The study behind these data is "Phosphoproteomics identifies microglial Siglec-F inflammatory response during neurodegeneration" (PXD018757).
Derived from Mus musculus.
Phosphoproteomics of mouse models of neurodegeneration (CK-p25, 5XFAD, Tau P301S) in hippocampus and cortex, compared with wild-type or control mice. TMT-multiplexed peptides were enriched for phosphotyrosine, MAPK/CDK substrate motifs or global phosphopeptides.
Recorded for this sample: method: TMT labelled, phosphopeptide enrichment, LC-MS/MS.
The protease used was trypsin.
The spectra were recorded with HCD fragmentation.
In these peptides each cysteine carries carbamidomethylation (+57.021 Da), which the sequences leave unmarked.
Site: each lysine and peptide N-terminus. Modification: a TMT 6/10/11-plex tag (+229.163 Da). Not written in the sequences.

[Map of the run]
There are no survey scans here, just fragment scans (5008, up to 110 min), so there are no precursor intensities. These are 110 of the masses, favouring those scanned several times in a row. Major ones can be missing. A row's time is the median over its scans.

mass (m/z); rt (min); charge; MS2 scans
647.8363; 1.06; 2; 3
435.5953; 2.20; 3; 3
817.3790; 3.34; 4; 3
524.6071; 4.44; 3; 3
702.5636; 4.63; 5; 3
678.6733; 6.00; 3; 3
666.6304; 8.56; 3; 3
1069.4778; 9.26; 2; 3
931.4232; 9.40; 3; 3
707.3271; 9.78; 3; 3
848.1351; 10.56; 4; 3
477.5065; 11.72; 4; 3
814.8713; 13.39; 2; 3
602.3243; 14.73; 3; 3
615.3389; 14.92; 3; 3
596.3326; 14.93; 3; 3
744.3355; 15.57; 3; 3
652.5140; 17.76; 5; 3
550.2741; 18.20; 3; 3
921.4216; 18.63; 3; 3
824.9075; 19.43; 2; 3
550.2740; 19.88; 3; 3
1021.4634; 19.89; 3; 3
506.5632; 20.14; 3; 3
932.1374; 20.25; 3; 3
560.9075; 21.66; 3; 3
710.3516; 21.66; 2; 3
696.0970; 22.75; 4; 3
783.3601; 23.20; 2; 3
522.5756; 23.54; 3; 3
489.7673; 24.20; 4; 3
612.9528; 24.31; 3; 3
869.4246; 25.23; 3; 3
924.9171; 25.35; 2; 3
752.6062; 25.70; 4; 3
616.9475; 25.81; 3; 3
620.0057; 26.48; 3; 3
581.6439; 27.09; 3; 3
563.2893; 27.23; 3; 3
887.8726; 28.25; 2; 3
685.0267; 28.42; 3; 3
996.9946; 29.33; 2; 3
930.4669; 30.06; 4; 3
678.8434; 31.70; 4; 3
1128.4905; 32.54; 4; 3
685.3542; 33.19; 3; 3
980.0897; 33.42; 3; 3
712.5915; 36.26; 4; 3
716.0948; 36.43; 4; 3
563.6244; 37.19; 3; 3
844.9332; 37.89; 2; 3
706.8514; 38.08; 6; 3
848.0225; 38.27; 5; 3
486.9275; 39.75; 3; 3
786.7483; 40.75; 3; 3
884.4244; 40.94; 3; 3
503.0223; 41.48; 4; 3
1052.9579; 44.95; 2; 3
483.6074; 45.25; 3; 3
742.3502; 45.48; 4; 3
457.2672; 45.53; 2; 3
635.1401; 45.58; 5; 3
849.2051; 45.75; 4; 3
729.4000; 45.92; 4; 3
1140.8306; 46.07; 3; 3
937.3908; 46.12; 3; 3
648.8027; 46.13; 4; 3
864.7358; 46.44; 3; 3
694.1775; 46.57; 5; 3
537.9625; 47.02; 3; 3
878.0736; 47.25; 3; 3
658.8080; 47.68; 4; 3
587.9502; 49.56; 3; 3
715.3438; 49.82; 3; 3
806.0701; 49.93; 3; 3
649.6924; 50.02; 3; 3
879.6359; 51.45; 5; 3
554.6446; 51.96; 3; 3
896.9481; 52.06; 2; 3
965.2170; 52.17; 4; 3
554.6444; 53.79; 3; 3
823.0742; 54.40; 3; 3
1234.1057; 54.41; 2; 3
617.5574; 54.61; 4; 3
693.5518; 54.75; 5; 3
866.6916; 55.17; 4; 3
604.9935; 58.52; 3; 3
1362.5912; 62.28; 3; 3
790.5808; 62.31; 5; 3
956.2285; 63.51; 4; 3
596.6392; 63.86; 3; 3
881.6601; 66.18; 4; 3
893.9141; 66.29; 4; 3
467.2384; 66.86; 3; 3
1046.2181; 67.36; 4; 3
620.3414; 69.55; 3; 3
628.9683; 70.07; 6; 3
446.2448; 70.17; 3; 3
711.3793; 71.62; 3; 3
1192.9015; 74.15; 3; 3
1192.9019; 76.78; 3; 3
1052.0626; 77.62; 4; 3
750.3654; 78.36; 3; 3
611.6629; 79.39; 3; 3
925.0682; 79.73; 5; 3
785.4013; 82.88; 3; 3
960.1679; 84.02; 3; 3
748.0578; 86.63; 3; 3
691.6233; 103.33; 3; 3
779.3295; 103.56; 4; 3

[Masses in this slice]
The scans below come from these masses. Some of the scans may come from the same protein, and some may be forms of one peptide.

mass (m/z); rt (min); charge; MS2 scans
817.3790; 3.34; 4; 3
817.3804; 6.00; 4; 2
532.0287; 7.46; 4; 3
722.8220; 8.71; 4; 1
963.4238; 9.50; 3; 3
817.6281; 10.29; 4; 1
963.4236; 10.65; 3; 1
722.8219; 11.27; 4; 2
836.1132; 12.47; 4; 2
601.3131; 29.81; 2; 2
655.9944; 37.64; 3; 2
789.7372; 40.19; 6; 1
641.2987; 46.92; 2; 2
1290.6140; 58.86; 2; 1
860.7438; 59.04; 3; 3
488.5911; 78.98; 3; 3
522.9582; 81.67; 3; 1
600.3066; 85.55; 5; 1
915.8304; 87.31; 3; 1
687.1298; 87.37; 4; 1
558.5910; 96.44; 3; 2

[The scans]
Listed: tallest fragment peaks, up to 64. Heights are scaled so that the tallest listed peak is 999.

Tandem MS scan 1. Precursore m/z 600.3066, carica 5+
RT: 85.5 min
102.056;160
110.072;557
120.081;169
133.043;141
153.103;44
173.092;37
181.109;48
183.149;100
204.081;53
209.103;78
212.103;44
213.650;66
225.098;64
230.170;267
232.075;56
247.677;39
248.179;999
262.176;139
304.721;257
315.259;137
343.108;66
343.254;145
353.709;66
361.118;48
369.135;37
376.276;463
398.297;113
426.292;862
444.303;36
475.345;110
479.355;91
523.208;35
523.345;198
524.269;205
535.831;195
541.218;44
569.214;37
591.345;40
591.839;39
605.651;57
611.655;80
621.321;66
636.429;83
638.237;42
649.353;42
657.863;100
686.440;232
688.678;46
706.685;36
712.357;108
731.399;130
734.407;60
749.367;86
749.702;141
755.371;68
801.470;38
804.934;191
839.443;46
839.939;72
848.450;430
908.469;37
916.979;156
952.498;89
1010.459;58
Labelled peaks:
- b2-H3PO4, 426.292
- imm H, 110.072
- y1, 376.276
- y12++, 848.450
- intact tag, 230.170
- y4, 686.440
- b2, 524.269
- b3-H3PO4, 523.345
- y7++, 535.831
- y11++, 804.934
- imm F, 120.081
- imm E, 102.056
- y13++, 916.979
- b1, 343.254
- imm C(cam), 133.043
- a1, 315.259
- y10++, 731.399
- y2, 475.345
- y16+++, 712.357
- y9++, 657.863
- y14++, 952.498
- b4-H3PO4, 636.429
- y13+++, 611.655
- AH internal, 209.103
- y12-NH3++, 839.939
- y17+++, 755.371
- b3, 621.321
- EAC-H2O internal, 343.108
- HS internal, 225.098
- b4, 734.407
- AC internal, 232.075
- AC-CO internal, 204.081
- EAC internal, 361.118
- AH-CO internal, 181.109
- y15+++, 688.678
- y12-H2O++, 839.443
- PN internal, 212.103
- y9-NH3++, 649.353
- y8-H2O++, 591.345
- y8-NH3++, 591.839
- y5, 801.470
- y13-NH3++, 908.469
- CAH internal, 369.135
Matches:
1. LT[+79.9663]PLEACAHSFFDELRDPNVK - almost certain
Source protein: Glycogen synthase kinase-3 beta (Gsk3b, Q9WV60)

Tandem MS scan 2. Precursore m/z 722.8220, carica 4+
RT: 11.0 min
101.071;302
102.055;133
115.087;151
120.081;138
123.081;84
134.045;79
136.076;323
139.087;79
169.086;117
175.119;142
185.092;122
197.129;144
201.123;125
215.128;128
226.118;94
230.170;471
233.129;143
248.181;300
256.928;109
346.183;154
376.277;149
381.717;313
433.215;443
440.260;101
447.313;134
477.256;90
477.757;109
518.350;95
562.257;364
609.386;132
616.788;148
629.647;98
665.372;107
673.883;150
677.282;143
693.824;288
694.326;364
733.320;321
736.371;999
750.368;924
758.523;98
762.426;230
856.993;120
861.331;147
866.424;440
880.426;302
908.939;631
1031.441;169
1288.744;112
Labelled peaks:
- b13++, 750.368
- b16++, 908.939
- intact tag, 230.170
- y5, 433.215
- y6, 562.257
- b12++ 13C, 694.326
- imm Y, 136.076
- b5, 733.320
- imm Q, 101.071
- b15++, 880.426
- b12++, 693.824
- y11-H3PO4, 1031.441
- y4, 346.183
- b10++, 616.788
- y9-H3PO4, 861.331
- y7, 677.282
- y1, 175.119
- imm E, 102.055
Matches:
1. DSEGDSQGARPGLPYGLS[+79.9663]DDESGGGR - highly likely
Source protein: Zinc finger protein 513 (Znf513, Q6PD29)

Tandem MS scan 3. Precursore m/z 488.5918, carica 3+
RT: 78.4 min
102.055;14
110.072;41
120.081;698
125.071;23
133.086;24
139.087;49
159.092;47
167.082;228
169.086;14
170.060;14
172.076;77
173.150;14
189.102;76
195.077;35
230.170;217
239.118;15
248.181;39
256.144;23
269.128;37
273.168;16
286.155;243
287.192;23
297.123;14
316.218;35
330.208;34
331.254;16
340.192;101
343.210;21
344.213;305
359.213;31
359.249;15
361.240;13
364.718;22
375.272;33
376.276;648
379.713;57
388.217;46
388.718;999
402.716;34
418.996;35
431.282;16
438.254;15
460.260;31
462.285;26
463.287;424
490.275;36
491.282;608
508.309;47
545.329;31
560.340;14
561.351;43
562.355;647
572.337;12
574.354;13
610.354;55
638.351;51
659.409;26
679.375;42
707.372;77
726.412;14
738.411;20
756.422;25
Labelled peaks:
- imm F, 120.081
- y1, 376.276
- y2, 562.355
- b3, 491.282
- a3, 463.287
- b2, 344.213
- intact tag, 230.170
- b5-H3PO4, 707.372
- a4, 610.354
- b4, 638.351
- imm W, 159.092
- a2, 316.218
- y3++, 330.208
- y2-NH3, 545.329
- y3, 659.409
- b1, 287.192
- y4-H3PO4++, 364.718
- y2-NH3++, 273.168
- y1-NH3, 359.249
- y5-H3PO4++, 438.254
Matches:
1. GGFFS[+79.9663]PWK - almost certain
Source protein: Membrane-associated guanylate kinase, WW and PDZ domain-containing protein 2 (Magi2, Q9WVQ1)

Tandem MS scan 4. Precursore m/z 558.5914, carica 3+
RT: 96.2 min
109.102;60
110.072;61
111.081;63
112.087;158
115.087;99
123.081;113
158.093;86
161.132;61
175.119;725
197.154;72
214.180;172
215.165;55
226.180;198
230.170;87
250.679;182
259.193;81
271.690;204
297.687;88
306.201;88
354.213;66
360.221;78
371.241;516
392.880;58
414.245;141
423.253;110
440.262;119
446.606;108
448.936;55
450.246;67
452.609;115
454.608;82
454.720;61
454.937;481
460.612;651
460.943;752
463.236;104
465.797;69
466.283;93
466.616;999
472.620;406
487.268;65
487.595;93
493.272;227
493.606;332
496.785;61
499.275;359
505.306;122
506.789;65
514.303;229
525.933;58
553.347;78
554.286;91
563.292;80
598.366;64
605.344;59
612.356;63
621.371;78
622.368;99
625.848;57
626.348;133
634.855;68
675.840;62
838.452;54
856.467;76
Labelled peaks:
- y1, 175.119
- y3, 371.241
- b2++, 271.690
- imm R-NH3, 112.087
- y4-H3PO4, 440.262
- b5-H3PO4++, 463.236
- b3-H3PO4++, 306.201
- intact tag, 230.170
- y1-NH3, 158.093
- y5-H3PO4, 553.347
- y3-NH3, 354.213
- precursor-H3PO4+++, 525.933
Matches:
1. RRS[+79.9663]FS[+79.9663]IS[+79.9663]PVR - almost certain
Source protein: Protein SON (Son, Q9QX47)

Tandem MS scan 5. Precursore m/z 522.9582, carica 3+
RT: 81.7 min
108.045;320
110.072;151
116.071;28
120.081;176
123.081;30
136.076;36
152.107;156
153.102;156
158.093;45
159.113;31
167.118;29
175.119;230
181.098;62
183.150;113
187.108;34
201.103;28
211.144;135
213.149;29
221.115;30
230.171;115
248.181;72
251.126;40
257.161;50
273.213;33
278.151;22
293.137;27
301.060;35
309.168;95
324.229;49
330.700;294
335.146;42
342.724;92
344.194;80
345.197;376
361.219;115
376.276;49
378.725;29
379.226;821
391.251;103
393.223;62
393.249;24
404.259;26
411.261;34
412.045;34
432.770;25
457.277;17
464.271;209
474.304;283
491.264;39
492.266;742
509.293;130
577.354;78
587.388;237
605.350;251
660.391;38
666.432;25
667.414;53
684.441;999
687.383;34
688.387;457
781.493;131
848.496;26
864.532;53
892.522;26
Labelled peaks:
- y6, 684.441
- b2, 492.266
- b4-H3PO4, 688.387
- b1, 345.197
- y4, 474.304
- b3, 605.350
- y5, 587.388
- y1, 175.119
- a2, 464.271
- imm F, 120.081
- PL internal, 211.144
- y7, 781.493
- y3, 361.219
- intact tag, 230.171
- PL-CO internal, 183.150
- y7++, 391.251
- y6++, 342.724
- y3-NH3, 344.194
- a3, 577.354
- y6-NH3, 667.414
- y8-H3PO4, 864.532
- y2-NH3, 257.161
- PLL internal, 324.229
- y1-NH3, 158.093
- SV internal, 187.108
- PLLS internal, 411.261
- SV-CO internal, 159.113
- y8-H3PO4++, 432.770
- y6-H2O, 666.432
- y4-NH3, 457.277
Matches:
1. DFLT[+79.9663]PPLLSVR - almost certain
Source protein: AP-2 complex subunit alpha-1 (Ap2a1, P17426)

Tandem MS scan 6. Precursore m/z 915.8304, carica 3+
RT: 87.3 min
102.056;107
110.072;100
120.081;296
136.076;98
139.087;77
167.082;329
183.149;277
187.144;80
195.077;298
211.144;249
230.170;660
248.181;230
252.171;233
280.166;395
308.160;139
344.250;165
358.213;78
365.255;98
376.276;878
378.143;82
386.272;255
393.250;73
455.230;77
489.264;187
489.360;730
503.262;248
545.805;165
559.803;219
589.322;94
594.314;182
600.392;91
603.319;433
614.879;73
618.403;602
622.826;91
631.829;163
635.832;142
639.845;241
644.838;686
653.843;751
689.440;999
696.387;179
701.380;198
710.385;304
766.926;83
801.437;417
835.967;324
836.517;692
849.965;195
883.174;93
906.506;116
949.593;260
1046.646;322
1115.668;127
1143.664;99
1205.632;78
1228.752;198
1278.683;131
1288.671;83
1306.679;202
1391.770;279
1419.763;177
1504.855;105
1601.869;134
Labelled peaks:
- y4, 689.440
- y1, 376.276
- b9++, 653.843
- y2, 489.360
- y5, 836.517
- b9-H2O++, 644.838
- intact tag, 230.170
- y3, 618.403
- b8++, 603.319
- b12-H3PO4++, 801.437
- y7, 1046.646
- b10++, 710.385
- imm F, 120.081
- a10, 1391.770
- PL-CO internal, 183.149
- y6, 949.593
- b1, 386.272
- PL internal, 211.144
- b6++, 503.262
- b7++, 559.803
- b9, 1306.679
- b10-H2O++, 701.380
- y9-H3PO4, 1228.752
- b13-H3PO4++, 849.965
- b8-H2O++, 594.314
- b10, 1419.763
- b12-H3PO4, 1601.869
- a9, 1278.683
- y8-H3PO4, 1115.668
- b14-H3PO4++, 906.506
- imm E, 102.056
- precursor-H3PO4+++, 883.174
- y3-H2O, 600.392
- b9-H2O, 1288.671
- b11++, 766.926
- IS[+79.9663]P internal, 378.143
- PLF internal, 358.213
- b8, 1205.632
- y9-H3PO4++, 614.879
Matches:
1. RPFSQCLSTIIS[+79.9663]PLFAELK - almost certain
Source protein: Serine/threonine-protein kinase 24 (Stk24, Q99KH8)

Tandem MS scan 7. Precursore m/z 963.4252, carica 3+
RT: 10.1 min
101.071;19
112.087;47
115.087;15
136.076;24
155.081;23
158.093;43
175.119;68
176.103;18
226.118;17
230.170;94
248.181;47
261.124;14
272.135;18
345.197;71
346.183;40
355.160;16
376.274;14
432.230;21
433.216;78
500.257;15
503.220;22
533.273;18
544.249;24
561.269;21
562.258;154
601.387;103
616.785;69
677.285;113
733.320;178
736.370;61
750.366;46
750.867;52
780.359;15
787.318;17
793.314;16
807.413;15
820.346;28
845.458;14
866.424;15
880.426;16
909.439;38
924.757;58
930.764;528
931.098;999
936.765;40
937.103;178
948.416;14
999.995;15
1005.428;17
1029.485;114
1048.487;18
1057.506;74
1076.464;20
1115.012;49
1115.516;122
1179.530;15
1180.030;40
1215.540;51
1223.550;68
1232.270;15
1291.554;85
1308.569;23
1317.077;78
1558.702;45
Same neutral mass as scan 2, at another charge. Recurring here: that scan's b10++, b13++, b15++, y1, y4, y5, y6 and y7.
Labelled peaks:
- precursor-H3PO4+++ 13C, 931.098
- precursor-H3PO4+++, 930.764
- b5, 733.320
- y6, 562.258
- y23-H3PO4++, 1115.516
- y21-H3PO4++, 1029.485
- y7, 677.285
- intact tag, 230.170
- y13-H3PO4, 1291.554
- y5, 433.216
- b19-H3PO4++, 1057.506
- b1, 345.197
- b10++, 616.785
- y1, 175.119
- y25-H3PO4++, 1223.550
- b13++ 13C, 750.867
- b10-NH3, 1215.540
- b20-H3PO4++, 1115.012
- imm R-NH3, 112.087
- b13++, 750.366
- y16-H3PO4, 1558.702
- y1-NH3, 158.093
- y4, 346.183
- y24-H3PO4++, 1180.030
- b6, 820.346
- imm Y, 136.076
- y6-H2O, 544.249
- PG internal, 155.081
- b2, 432.230
- b3, 561.269
- b9, 1076.464
- imm Q, 101.071
- a3, 533.273
- y3-NH3, 272.135
- b8, 1005.428
- b15++, 880.426
- b21-H3PO4++, 1179.530
- b18-H3PO4++, 999.995
- b7, 948.416
- PY internal, 261.124
Matches:
1. DSEGDSQGARPGLPYGLS[+79.9663]DDESGGGR - almost certain
Source protein: Zinc finger protein 513 (Znf513, Q6PD29)

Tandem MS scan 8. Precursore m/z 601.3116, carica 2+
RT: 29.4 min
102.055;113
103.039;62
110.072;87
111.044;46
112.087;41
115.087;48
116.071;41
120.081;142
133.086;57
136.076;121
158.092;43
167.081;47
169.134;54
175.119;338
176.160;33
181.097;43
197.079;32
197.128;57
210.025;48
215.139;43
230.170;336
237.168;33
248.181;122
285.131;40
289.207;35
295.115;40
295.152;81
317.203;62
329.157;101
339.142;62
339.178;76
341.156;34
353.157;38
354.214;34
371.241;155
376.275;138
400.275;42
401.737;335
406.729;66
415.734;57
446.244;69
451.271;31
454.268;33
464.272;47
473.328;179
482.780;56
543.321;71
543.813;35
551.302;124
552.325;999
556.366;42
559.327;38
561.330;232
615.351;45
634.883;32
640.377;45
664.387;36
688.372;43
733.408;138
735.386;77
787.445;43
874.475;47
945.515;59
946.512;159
Labelled peaks:
- precursor-H3PO4++, 552.325
- y1, 175.119
- intact tag, 230.170
- y3, 371.241
- imm F, 120.081
- b5-H3PO4, 733.408
- b3, 551.302
- b1, 317.203
- b2, 464.272
- y6-H3PO4, 640.377
- y7-H3PO4, 787.445
- y1-NH3, 158.092
- imm R-NH3, 112.087
- b4, 664.387
- a1, 289.207
- y3-NH3, 354.214
Matches:
1. SFSIS[+79.9663]PVR - almost certain
Source protein: Protein SON (Son, Q9QX47)

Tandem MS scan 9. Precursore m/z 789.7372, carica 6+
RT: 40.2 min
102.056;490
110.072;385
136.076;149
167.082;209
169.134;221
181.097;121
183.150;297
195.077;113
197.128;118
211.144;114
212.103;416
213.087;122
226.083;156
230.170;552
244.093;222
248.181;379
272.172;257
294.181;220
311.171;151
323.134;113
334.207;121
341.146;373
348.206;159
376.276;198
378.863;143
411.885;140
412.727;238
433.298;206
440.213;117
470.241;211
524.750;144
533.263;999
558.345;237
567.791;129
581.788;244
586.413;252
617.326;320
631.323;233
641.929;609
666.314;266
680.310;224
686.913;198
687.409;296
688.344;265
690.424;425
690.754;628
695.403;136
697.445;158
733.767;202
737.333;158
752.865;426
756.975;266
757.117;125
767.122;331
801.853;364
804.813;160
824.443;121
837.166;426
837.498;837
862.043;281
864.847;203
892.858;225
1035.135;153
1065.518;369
Labelled peaks:
- b8-H3PO4++, 533.263
- y16+++ 13C, 837.498
- y12+++ 13C, 690.754
- intact tag, 230.170
- imm E, 102.056
- y16+++, 837.166
- b12-H3PO4++, 752.865
- y12+++, 690.424
- PN internal, 212.103
- imm H, 110.072
- NEP internal, 341.146
- b8-H3PO4, 1065.518
- b12++, 801.853
- y14+++, 767.122
- PL-CO internal, 183.150
- y8++ 13C, 687.409
- b11-H3PO4++, 688.344
- b9-H3PO4++, 581.788
- b5++, 412.727
- b3, 558.345
- b10-H3PO4++, 631.323
- b10++, 680.310
- NE internal, 244.093
- PV-CO internal, 169.134
- b6++, 470.241
- y2, 433.298
- y8++, 686.913
- y1, 376.276
- y15+++, 804.813
- b4++, 348.206
- PEKL internal, 697.445
- b11++, 737.333
- NE-H2O internal, 226.083
- y12++, 1035.135
- PVN internal, 311.171
- b4, 695.403
- b5, 824.443
- PV internal, 197.128
- PVNE internal, 440.213
- PL internal, 211.144
- NEP-H2O internal, 323.134
Matches:
1. ITNHEDGS[+79.9663]PVNEPNETT[+79.9663]PLTEPEKLPLKEENGK - more likely than not
2. ITNHEDGS[+79.9663]PVNEPNET[+79.9663]TPLTEPEKLPLKEENGK - less likely
3. ITNHEDGS[+79.9663]PVNEPNETTPLT[+79.9663]EPEKLPLKEENGK - less likely
Source protein: Neural cell adhesion molecule 2 (Ncam2, O35136)

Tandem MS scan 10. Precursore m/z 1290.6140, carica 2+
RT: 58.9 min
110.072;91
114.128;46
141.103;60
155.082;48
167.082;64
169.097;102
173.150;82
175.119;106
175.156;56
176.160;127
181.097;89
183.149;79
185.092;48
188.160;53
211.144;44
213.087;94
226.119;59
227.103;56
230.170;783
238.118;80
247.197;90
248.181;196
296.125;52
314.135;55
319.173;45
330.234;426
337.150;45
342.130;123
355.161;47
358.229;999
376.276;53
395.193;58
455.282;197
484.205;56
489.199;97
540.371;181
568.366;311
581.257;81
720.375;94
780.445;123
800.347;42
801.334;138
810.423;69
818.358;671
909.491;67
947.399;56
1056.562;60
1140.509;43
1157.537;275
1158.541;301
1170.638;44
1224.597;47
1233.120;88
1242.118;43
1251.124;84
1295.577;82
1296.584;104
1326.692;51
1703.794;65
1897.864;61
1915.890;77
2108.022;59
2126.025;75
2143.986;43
Labelled peaks:
- b1, 358.229
- intact tag, 230.170
- y8, 818.358
- a1, 330.234
- b3, 568.366
- y11 13C, 1158.541
- y11, 1157.537
- b2, 455.282
- a3, 540.371
- y8-NH3, 801.334
- b5, 780.445
- PDE internal, 342.130
- y1, 175.119
- PDEF internal, 489.199
- PD internal, 213.087
- PL-CO internal, 183.149
- b6, 909.491
- b7, 1056.562
- PGA internal, 226.119
- y9, 947.399
- EP internal, 227.103
- PG internal, 155.082
- PD-CO internal, 185.092
- EPGA internal, 355.161
- y3, 319.173
- PL internal, 211.144
- y11-NH3, 1140.509
- y8-H2O, 800.347
Matches:
1. QPLPDEFLSS[+79.9663]PLEPGACNGSR - more likely than not
2. QPLPDEFLS[+79.9663]SPLEPGACNGSR - less likely
Source protein: Ubiquitin carboxyl-terminal hydrolase 4 (Usp4, P35123)

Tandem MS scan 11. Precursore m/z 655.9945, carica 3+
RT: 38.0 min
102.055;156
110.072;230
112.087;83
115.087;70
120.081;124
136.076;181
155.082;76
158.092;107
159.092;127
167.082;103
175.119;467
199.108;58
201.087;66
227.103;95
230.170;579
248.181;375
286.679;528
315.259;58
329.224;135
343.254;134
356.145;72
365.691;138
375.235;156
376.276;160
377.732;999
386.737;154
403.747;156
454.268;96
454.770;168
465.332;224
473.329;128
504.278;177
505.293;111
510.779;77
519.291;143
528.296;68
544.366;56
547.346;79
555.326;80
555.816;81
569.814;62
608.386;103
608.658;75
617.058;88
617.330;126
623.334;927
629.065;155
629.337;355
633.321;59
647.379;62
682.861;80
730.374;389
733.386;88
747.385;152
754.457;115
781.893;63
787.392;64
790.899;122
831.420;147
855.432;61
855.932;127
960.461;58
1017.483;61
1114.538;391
Labelled peaks:
- b4-H3PO4++, 377.732
- precursor-H3PO4+++, 623.334
- intact tag, 230.170
- b2++, 286.679
- y1, 175.119
- y10, 1114.538
- y6, 730.374
- y4, 504.278
- b6-H3PO4++, 454.770
- imm E, 102.055
- y3, 375.235
- b11-H3PO4++, 747.385
- y7, 831.420
- b7-H3PO4++, 519.291
- y6++, 365.691
- imm W, 159.092
- b12-H3PO4++, 790.899
- b4-H3PO4, 754.457
- y1-NH3, 158.092
- PE internal, 227.103
- imm R-NH3, 112.087
- b10-H3PO4++, 682.861
- b2-NH3, 555.326
- PG internal, 155.082
- PEE internal, 356.145
- b8-H3PO4++, 569.814
- y9, 1017.483
- y5, 633.321
- y8, 960.461
- TP internal, 199.108
Matches:
1. WRLS[+79.9663]PGETPEESLR - almost certain
Source protein: Phostensin (Ppp1r18, Q8BQ30)

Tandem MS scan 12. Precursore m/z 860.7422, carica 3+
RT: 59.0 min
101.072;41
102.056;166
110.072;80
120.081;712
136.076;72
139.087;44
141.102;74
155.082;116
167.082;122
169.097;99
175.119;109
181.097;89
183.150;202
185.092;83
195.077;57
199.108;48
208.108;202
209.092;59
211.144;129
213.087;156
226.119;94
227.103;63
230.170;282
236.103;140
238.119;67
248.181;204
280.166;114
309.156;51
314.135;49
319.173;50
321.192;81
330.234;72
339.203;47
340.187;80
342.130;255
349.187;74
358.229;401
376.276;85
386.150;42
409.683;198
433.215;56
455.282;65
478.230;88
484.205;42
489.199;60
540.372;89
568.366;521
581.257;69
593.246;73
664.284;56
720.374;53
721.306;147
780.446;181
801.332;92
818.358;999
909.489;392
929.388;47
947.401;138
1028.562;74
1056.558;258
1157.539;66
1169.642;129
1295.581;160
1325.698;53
Labelled peaks:
- y8, 818.358
- imm F, 120.081
- b3, 568.366
- b1, 358.229
- b6, 909.489
- intact tag, 230.170
- b7, 1056.558
- PDE internal, 342.130
- PL-CO internal, 183.150
- y4-H2O++, 208.108
- y8++, 409.683
- b5, 780.446
- imm E, 102.056
- PD internal, 213.087
- y7, 721.306
- y9, 947.401
- b8, 1169.642
- PL internal, 211.144
- PG internal, 155.082
- y1, 175.119
- PGA internal, 226.119
- y8-NH3, 801.332
- a3, 540.372
- PD-CO internal, 185.092
- PLE internal, 340.187
- a7, 1028.562
- y5, 593.246
- a1, 330.234
- y11, 1157.539
- b2, 455.282
- EP internal, 227.103
- PDEF internal, 489.199
- EP-H2O internal, 209.092
- y4, 433.215
- y6, 664.284
- b10-H3PO4, 1325.698
- y3, 319.173
- EP-CO internal, 199.108
- y9-H2O, 929.388
- PGAC internal, 386.150
- imm Q, 101.072
Matches:
1. QPLPDEFLSS[+79.9663]PLEPGACNGSR - more likely than not
2. QPLPDEFLS[+79.9663]SPLEPGACNGSR - less likely
Source protein: Ubiquitin carboxyl-terminal hydrolase 4 (Usp4, P35123)

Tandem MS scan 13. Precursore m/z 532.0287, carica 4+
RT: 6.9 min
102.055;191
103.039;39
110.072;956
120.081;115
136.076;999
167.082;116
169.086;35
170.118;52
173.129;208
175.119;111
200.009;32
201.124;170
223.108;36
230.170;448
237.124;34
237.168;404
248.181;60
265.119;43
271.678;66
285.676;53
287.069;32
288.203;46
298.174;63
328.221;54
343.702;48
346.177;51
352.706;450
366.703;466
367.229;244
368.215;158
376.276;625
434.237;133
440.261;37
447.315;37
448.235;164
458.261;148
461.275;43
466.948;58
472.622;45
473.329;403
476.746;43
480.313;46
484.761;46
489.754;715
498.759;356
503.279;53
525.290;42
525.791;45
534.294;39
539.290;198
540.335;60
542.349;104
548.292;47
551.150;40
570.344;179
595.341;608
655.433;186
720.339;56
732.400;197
Labelled peaks:
- imm Y, 136.076
- imm H, 110.072
- b6-H2O++, 489.754
- y1, 376.276
- b3, 595.341
- b4++, 366.703
- intact tag, 230.170
- y2++, 237.168
- y2, 473.329
- b6++, 498.759
- b1, 367.229
- TV-CO internal, 173.129
- b7-H2O++, 539.290
- b4, 732.400
- y4-H3PO4, 655.433
- TV internal, 201.124
- b5++, 448.235
- y3-H3PO4, 542.349
- y3-H3PO4++, 271.678
- b3++, 298.174
- y4-H3PO4++, 328.221
- b7++, 548.292
- b2, 480.313
- YT internal, 265.119
- YT-CO internal, 237.124
Matches:
1. HLDHYTVYNLS[+79.9663]PK - almost certain
Source protein: Auxilin (Dnajc6, Q80TZ3)

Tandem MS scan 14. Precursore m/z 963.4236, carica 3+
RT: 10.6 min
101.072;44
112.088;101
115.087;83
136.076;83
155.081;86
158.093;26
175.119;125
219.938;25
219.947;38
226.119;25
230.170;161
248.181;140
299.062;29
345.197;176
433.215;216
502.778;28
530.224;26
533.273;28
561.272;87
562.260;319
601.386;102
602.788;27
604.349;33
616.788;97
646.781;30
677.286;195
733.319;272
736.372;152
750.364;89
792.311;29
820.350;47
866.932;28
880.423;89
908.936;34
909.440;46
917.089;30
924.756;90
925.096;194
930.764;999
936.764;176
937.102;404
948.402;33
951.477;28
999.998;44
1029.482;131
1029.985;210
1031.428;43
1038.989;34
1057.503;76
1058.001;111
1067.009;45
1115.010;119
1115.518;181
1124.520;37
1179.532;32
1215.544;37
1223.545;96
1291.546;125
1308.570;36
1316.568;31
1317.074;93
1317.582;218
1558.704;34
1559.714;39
Same precursor as scan 7. Recurring here: scan 7's b7, b10++, b13++, b15++, y1, y5, y6 and y7.
Labelled peaks:
- precursor-H3PO4+++, 930.764
- y6, 562.260
- b5, 733.319
- y5, 433.215
- y21-H3PO4++ 13C, 1029.985
- y7, 677.286
- y23-H3PO4++, 1115.518
- b1, 345.197
- intact tag, 230.170
- y21-H3PO4++, 1029.482
- y13-H3PO4, 1291.546
- y1, 175.119
- b20-H3PO4++, 1115.010
- b19-H3PO4++ 13C, 1058.001
- imm R-NH3, 112.088
- b10++, 616.788
- y25-H3PO4++, 1223.545
- b13++, 750.364
- b15++, 880.423
- b3, 561.272
- PG internal, 155.081
- imm Y, 136.076
- b19-H3PO4++, 1057.503
- b6, 820.350
- b16++ 13C, 909.440
- imm Q, 101.072
- y11-H3PO4, 1031.428
- y16-H3PO4 13C, 1559.714
- b10-NH3, 1215.544
- y16-H3PO4, 1558.704
- b16++, 908.936
- b7, 948.402
- b21-H3PO4++, 1179.532
- y8, 792.311
- a3, 533.273
- y1-NH3, 158.093
Matches:
1. DSEGDSQGARPGLPYGLS[+79.9663]DDESGGGR - almost certain
Source protein: Zinc finger protein 513 (Znf513, Q6PD29)

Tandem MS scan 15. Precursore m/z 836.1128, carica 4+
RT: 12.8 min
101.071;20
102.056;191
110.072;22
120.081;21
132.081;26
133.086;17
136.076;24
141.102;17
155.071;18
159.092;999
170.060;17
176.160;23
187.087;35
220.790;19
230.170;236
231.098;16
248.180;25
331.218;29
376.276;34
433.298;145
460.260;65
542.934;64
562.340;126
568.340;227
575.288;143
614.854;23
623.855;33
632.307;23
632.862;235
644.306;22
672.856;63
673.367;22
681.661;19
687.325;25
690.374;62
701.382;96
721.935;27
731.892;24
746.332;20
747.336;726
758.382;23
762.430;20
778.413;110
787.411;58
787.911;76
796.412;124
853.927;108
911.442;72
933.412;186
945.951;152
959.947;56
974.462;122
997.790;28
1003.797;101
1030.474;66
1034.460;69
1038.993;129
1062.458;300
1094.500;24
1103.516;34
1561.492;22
Labelled peaks: no ion series assigned
Matches: no confident match

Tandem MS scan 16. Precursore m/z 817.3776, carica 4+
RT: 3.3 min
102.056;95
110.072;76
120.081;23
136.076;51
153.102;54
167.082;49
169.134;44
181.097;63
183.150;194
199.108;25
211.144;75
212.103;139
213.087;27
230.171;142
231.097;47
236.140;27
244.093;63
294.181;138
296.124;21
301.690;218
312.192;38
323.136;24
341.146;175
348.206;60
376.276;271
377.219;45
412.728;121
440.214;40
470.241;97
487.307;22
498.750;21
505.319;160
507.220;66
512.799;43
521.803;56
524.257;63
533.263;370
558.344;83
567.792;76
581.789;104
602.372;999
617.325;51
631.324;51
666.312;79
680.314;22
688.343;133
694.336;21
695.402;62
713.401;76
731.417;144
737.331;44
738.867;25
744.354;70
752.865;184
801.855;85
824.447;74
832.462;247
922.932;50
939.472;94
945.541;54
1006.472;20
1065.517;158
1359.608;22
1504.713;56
Labelled peaks:
- y3, 602.372
- b8-H3PO4++, 533.263
- y1, 376.276
- y5, 832.462
- y3++, 301.690
- PL-CO internal, 183.150
- b12-H3PO4++, 752.865
- NEP internal, 341.146
- y2, 505.319
- b8-H3PO4, 1065.517
- y4, 731.417
- intact tag, 230.171
- PN internal, 212.103
- PLT-H2O internal, 294.181
- b11-H3PO4++, 688.343
- b5++, 412.728
- b9-H3PO4++, 581.789
- b6++, 470.241
- imm E, 102.056
- b6, 939.472
- b12++, 801.855
- b3, 558.344
- imm H, 110.072
- y4-H2O, 713.401
- PL internal, 211.144
- b5, 824.447
- NE internal, 244.093
- b4, 695.402
- b4++, 348.206
- y7++, 521.803
- b12-H3PO4, 1504.713
- y6, 945.541
- b10-H3PO4++, 631.324
- b15-H3PO4++, 922.932
- ET internal, 231.097
- b11++, 737.331
- y7-H2O++, 512.799
- PVNE internal, 440.214
- PLT internal, 312.192
- ET-H2O internal, 213.087
- NEP-H2O internal, 323.136
- b10, 1359.608
- y2-H2O, 487.307
- b10++, 680.314
- b7++, 498.750
Matches:
1. ITNHEDGS[+79.9663]PVNEPNETT[+79.9663]PLTEPEK - more likely than not
2. ITNHEDGS[+79.9663]PVNEPNET[+79.9663]TPLTEPEK - less likely
Source protein: Neural cell adhesion molecule 2 (Ncam2, O35136)

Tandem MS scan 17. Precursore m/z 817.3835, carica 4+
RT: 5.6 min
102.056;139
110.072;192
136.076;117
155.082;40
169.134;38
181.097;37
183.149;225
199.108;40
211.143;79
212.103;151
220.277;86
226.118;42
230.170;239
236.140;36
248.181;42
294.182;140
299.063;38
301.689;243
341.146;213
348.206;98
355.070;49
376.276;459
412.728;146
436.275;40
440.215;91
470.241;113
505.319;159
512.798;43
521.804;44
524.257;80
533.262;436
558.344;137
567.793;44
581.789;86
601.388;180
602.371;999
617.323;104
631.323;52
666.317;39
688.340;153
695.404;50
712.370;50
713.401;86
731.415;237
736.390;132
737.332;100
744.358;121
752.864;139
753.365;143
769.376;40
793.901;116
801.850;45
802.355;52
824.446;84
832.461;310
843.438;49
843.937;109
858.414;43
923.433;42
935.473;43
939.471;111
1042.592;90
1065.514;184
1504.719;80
Labelled peaks:
- y3, 602.371
- y1, 376.276
- b8-H3PO4++, 533.262
- y5, 832.461
- y3++, 301.689
- intact tag, 230.170
- y4, 731.415
- PL-CO internal, 183.149
- NEP internal, 341.146
- imm H, 110.072
- b8-H3PO4, 1065.514
- y2, 505.319
- b11-H3PO4++, 688.340
- PN internal, 212.103
- b5++, 412.728
- b12-H3PO4++ 13C, 753.365
- b12-H3PO4++, 752.864
- imm E, 102.056
- b3, 558.344
- b6++, 470.241
- b6, 939.471
- b11++, 737.332
- b4++, 348.206
- PVNE internal, 440.215
- y7, 1042.592
- b9-H3PO4++, 581.789
- y4-H2O, 713.401
- b5, 824.446
- b12-H3PO4, 1504.719
- PL internal, 211.143
- b10-H3PO4++, 631.323
- b12++ 13C, 802.355
- b4, 695.404
- b12++, 801.850
- y7++, 521.804
- y7-H2O++, 512.798
- b14-H3PO4++, 858.414
Matches:
1. ITNHEDGS[+79.9663]PVNEPNETT[+79.9663]PLTEPEK - more likely than not
2. ITNHEDGS[+79.9663]PVNEPNET[+79.9663]TPLTEPEK - less likely
Source protein: Neural cell adhesion molecule 2 (Ncam2, O35136)

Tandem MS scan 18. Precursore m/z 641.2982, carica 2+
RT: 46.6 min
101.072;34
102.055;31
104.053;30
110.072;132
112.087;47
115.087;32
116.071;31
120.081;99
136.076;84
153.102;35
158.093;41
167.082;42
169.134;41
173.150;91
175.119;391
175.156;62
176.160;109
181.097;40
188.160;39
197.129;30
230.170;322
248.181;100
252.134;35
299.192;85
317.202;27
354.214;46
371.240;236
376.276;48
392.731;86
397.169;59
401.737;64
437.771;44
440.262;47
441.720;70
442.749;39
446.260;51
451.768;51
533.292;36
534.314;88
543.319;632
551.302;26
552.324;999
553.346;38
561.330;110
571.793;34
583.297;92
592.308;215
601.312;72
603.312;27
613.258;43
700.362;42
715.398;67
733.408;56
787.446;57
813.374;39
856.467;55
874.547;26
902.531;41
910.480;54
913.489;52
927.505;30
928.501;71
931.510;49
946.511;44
Compared with scan 8, the neutral mass is about 79.97 Da heavier. Recurring here: that scan's y1 and y3. Moved by the same mass: that scan's b1 to 397.169.
Labelled peaks:
- y1, 175.119
- intact tag, 230.170
- y3, 371.240
- precursor-H3PO4++, 592.308
- imm F, 120.081
- b1, 397.169
- y7-H3PO4, 787.446
- b2-H3PO4, 446.260
- imm R-NH3, 112.087
- y4-H3PO4, 440.262
- y3-NH3, 354.214
- b3-H2O, 613.258
- y1-NH3, 158.093
- b5-H3PO4, 813.374
- y5-H3PO4, 553.346
- b3-H3PO4, 533.292
Matches:
1. S[+79.9663]FSIS[+79.9663]PVR - almost certain
Source protein: Protein SON (Son, Q9QX47)

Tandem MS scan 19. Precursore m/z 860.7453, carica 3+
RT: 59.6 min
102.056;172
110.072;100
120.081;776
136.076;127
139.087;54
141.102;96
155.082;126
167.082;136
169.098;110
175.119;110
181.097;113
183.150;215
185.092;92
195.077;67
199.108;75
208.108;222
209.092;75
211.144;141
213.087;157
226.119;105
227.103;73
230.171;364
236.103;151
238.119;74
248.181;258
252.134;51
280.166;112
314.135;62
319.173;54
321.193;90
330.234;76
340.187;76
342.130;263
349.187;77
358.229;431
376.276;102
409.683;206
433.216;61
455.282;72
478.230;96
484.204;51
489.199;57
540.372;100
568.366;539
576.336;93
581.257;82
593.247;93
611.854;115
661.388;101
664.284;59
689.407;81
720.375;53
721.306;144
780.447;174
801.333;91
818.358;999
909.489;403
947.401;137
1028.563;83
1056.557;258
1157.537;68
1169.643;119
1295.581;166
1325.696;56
Labelled peaks:
- y8, 818.358
- imm F, 120.081
- b3, 568.366
- b1, 358.229
- b6, 909.489
- intact tag, 230.171
- PDE internal, 342.130
- b7, 1056.557
- y4-H2O++, 208.108
- PL-CO internal, 183.150
- y8++, 409.683
- b5, 780.447
- imm E, 102.056
- PD internal, 213.087
- y7, 721.306
- PL internal, 211.144
- y9, 947.401
- PG internal, 155.082
- b8, 1169.643
- y1, 175.119
- PGA internal, 226.119
- a3, 540.372
- y5, 593.247
- PD-CO internal, 185.092
- y8-NH3, 801.333
- a7, 1028.563
- a1, 330.234
- PLE internal, 340.187
- EP-H2O internal, 209.092
- EP-CO internal, 199.108
- EP internal, 227.103
- b2, 455.282
- y11, 1157.537
- y4, 433.216
- y6, 664.284
- PDEF internal, 489.199
- b10-H3PO4, 1325.696
- y3, 319.173
Matches:
1. QPLPDEFLSS[+79.9663]PLEPGACNGSR - more likely than not
2. QPLPDEFLS[+79.9663]SPLEPGACNGSR - less likely
Source protein: Ubiquitin carboxyl-terminal hydrolase 4 (Usp4, P35123)

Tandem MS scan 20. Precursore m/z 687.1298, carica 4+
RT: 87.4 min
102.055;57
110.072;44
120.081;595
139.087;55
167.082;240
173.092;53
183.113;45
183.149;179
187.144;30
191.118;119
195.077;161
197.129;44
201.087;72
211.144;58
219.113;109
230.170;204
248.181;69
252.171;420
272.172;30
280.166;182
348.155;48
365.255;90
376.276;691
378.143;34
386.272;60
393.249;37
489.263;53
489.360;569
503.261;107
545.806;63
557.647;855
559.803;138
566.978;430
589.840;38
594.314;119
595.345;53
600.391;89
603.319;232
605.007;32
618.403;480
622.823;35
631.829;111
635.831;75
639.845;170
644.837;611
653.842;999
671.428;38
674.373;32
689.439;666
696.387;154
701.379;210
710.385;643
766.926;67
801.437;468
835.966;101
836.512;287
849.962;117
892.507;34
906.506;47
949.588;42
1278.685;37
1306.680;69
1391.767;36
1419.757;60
Same neutral mass as scan 6, at another charge and at about the same time. Recurring here: that scan's b10++, b11++, y1, y2, y3, y4, y5 and y6.
Labelled peaks:
- b9++, 653.842
- y1, 376.276
- y4, 689.439
- b10++, 710.385
- b9-H2O++, 644.837
- imm F, 120.081
- y2, 489.360
- y3, 618.403
- b12-H3PO4++, 801.437
- y5, 836.512
- b8++, 603.319
- b10-H2O++, 701.379
- intact tag, 230.170
- PL-CO internal, 183.149
- b7++, 559.803
- FA-CO internal, 191.118
- b8-H2O++, 594.314
- b13-H3PO4++, 849.962
- FA internal, 219.113
- b6++, 503.261
- y3-H2O, 600.391
- AE internal, 201.087
- b9, 1306.680
- b11++, 766.926
- b1, 386.272
- b10, 1419.757
- PL internal, 211.144
- imm E, 102.055
- AE-CO internal, 173.092
- FAE internal, 348.155
- b14-H3PO4++, 906.506
- y6, 949.588
- y4-H2O, 671.428
- a9, 1278.685
- a10, 1391.767
- IS[+79.9663]P internal, 378.143
Matches:
1. RPFSQCLSTIIS[+79.9663]PLFAELK - almost certain
Source protein: Serine/threonine-protein kinase 24 (Stk24, Q99KH8)

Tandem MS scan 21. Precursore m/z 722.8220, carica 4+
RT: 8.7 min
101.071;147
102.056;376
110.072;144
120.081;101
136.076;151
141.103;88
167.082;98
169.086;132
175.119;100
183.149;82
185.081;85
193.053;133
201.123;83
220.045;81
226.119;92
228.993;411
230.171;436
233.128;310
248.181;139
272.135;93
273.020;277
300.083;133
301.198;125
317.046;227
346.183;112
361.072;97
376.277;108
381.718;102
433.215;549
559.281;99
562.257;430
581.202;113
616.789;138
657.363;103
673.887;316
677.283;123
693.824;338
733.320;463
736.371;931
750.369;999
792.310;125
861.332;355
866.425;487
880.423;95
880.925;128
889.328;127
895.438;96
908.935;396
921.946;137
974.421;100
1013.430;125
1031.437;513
The same precursor as scan 2, but 2 min earlier. The peaks in common include scan 2's b13++, b15++, b16++, y1, y4, y5, y6 and y7.
Labelled peaks:
- b13++, 750.369
- y5, 433.215
- y11-H3PO4, 1031.437
- b5, 733.320
- intact tag, 230.171
- y6, 562.257
- b16++, 908.935
- imm E, 102.056
- y9-H3PO4, 861.332
- b12++, 693.824
- imm Y, 136.076
- imm Q, 101.071
- b10++, 616.789
- y19-H3PO4++, 921.946
- b15++ 13C, 880.925
- y8, 792.310
- y7, 677.283
- y4, 346.183
- y10-H3PO4, 974.421
- y1, 175.119
- b15++, 880.423
- y3-NH3, 272.135
Matches:
1. DSEGDSQGARPGLPYGLS[+79.9663]DDESGGGR - almost certain
Source protein: Zinc finger protein 513 (Znf513, Q6PD29)

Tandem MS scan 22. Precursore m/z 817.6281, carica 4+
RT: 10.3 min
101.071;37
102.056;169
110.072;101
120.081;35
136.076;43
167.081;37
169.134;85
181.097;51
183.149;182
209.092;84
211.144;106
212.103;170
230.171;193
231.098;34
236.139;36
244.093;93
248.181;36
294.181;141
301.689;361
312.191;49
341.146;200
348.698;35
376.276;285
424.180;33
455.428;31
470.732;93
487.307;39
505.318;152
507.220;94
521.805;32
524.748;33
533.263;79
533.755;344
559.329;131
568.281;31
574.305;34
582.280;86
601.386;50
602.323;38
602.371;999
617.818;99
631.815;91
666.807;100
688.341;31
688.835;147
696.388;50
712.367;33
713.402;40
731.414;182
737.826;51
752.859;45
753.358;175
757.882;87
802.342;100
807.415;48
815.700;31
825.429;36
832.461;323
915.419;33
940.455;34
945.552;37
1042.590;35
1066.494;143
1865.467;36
Labelled peaks:
- y3, 602.371
- y3++, 301.689
- y5, 832.461
- y1, 376.276
- NEP internal, 341.146
- intact tag, 230.171
- y4, 731.414
- PL-CO internal, 183.149
- b12-H3PO4++ 13C, 753.358
- PN internal, 212.103
- imm E, 102.056
- y2, 505.318
- PLT-H2O internal, 294.181
- PL internal, 211.144
- imm H, 110.072
- NE internal, 244.093
- b8-H3PO4++, 533.263
- PLT internal, 312.191
- b5-NH3, 807.415
- b12-H3PO4++, 752.859
- y4-H2O, 713.402
- y2-H2O, 487.307
- y6, 945.552
- y7, 1042.590
- ET internal, 231.098
- y7++, 521.805
- b11-H3PO4++, 688.341
Matches:
1. ITNHEDGS[+79.9663]PVNEPNETT[+79.9663]PLTEPEK as its M+1 isotope - more likely than not
2. ITNHEDGS[+79.9663]PVNEPNET[+79.9663]TPLTEPEK as its M+1 isotope - less likely
Source protein: Neural cell adhesion molecule 2 (Ncam2, O35136)

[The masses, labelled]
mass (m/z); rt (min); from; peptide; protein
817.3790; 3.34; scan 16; ITNHEDGS[+79.9663]PVNEPNETT[+79.9663]PLTEPEK (site uncertain); Ncam2
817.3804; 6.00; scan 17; ITNHEDGS[+79.9663]PVNEPNETT[+79.9663]PLTEPEK (site uncertain); Ncam2
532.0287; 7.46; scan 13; HLDHYTVYNLS[+79.9663]PK; Dnajc6
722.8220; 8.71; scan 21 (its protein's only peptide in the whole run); DSEGDSQGARPGLPYGLS[+79.9663]DDESGGGR; Znf513 (rests on one peptide)
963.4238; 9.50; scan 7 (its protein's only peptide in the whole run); DSEGDSQGARPGLPYGLS[+79.9663]DDESGGGR; Znf513 (rests on one peptide)
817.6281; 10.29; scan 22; ITNHEDGS[+79.9663]PVNEPNETT[+79.9663]PLTEPEK as its M+1 isotope (site uncertain); Ncam2
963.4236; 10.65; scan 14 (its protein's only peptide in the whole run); DSEGDSQGARPGLPYGLS[+79.9663]DDESGGGR; Znf513 (rests on one peptide)
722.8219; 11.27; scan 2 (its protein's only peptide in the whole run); DSEGDSQGARPGLPYGLS[+79.9663]DDESGGGR; Znf513 (rests on one peptide)
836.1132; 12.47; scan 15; not assigned; -
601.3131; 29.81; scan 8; SFSIS[+79.9663]PVR; Son
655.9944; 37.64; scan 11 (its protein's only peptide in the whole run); WRLS[+79.9663]PGETPEESLR; Ppp1r18 (rests on one peptide)
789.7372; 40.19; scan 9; ITNHEDGS[+79.9663]PVNEPNETT[+79.9663]PLTEPEKLPLKEENGK (site uncertain); Ncam2
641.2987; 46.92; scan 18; S[+79.9663]FSIS[+79.9663]PVR; Son
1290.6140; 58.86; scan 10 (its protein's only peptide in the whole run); QPLPDEFLSS[+79.9663]PLEPGACNGSR (site uncertain); Usp4 (rests on one peptide)
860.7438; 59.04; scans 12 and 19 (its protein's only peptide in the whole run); QPLPDEFLSS[+79.9663]PLEPGACNGSR (site uncertain); Usp4 (rests on one peptide)
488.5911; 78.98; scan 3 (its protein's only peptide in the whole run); GGFFS[+79.9663]PWK; Magi2 (rests on one peptide)
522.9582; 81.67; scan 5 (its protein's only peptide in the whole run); DFLT[+79.9663]PPLLSVR; Ap2a1 (rests on one peptide)
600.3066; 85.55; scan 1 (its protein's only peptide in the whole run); LT[+79.9663]PLEACAHSFFDELRDPNVK; Gsk3b (rests on one peptide)
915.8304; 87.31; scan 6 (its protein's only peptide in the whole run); RPFSQCLSTIIS[+79.9663]PLFAELK; Stk24 (rests on one peptide)
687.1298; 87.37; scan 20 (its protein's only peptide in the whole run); RPFSQCLSTIIS[+79.9663]PLFAELK; Stk24 (rests on one peptide)
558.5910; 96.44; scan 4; RRS[+79.9663]FS[+79.9663]IS[+79.9663]PVR; Son

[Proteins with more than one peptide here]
- Scans 4, 8 and 18: 2 peptides of Protein SON (Son, Q9QX47). These scans cover residues 2025-2034 of its 2444 residues.
- Scans 9, 16, 17 and 22: 2 peptides of Neural cell adhesion molecule 2 (Ncam2, O35136). These scans cover residues 779-811 of its 837 residues.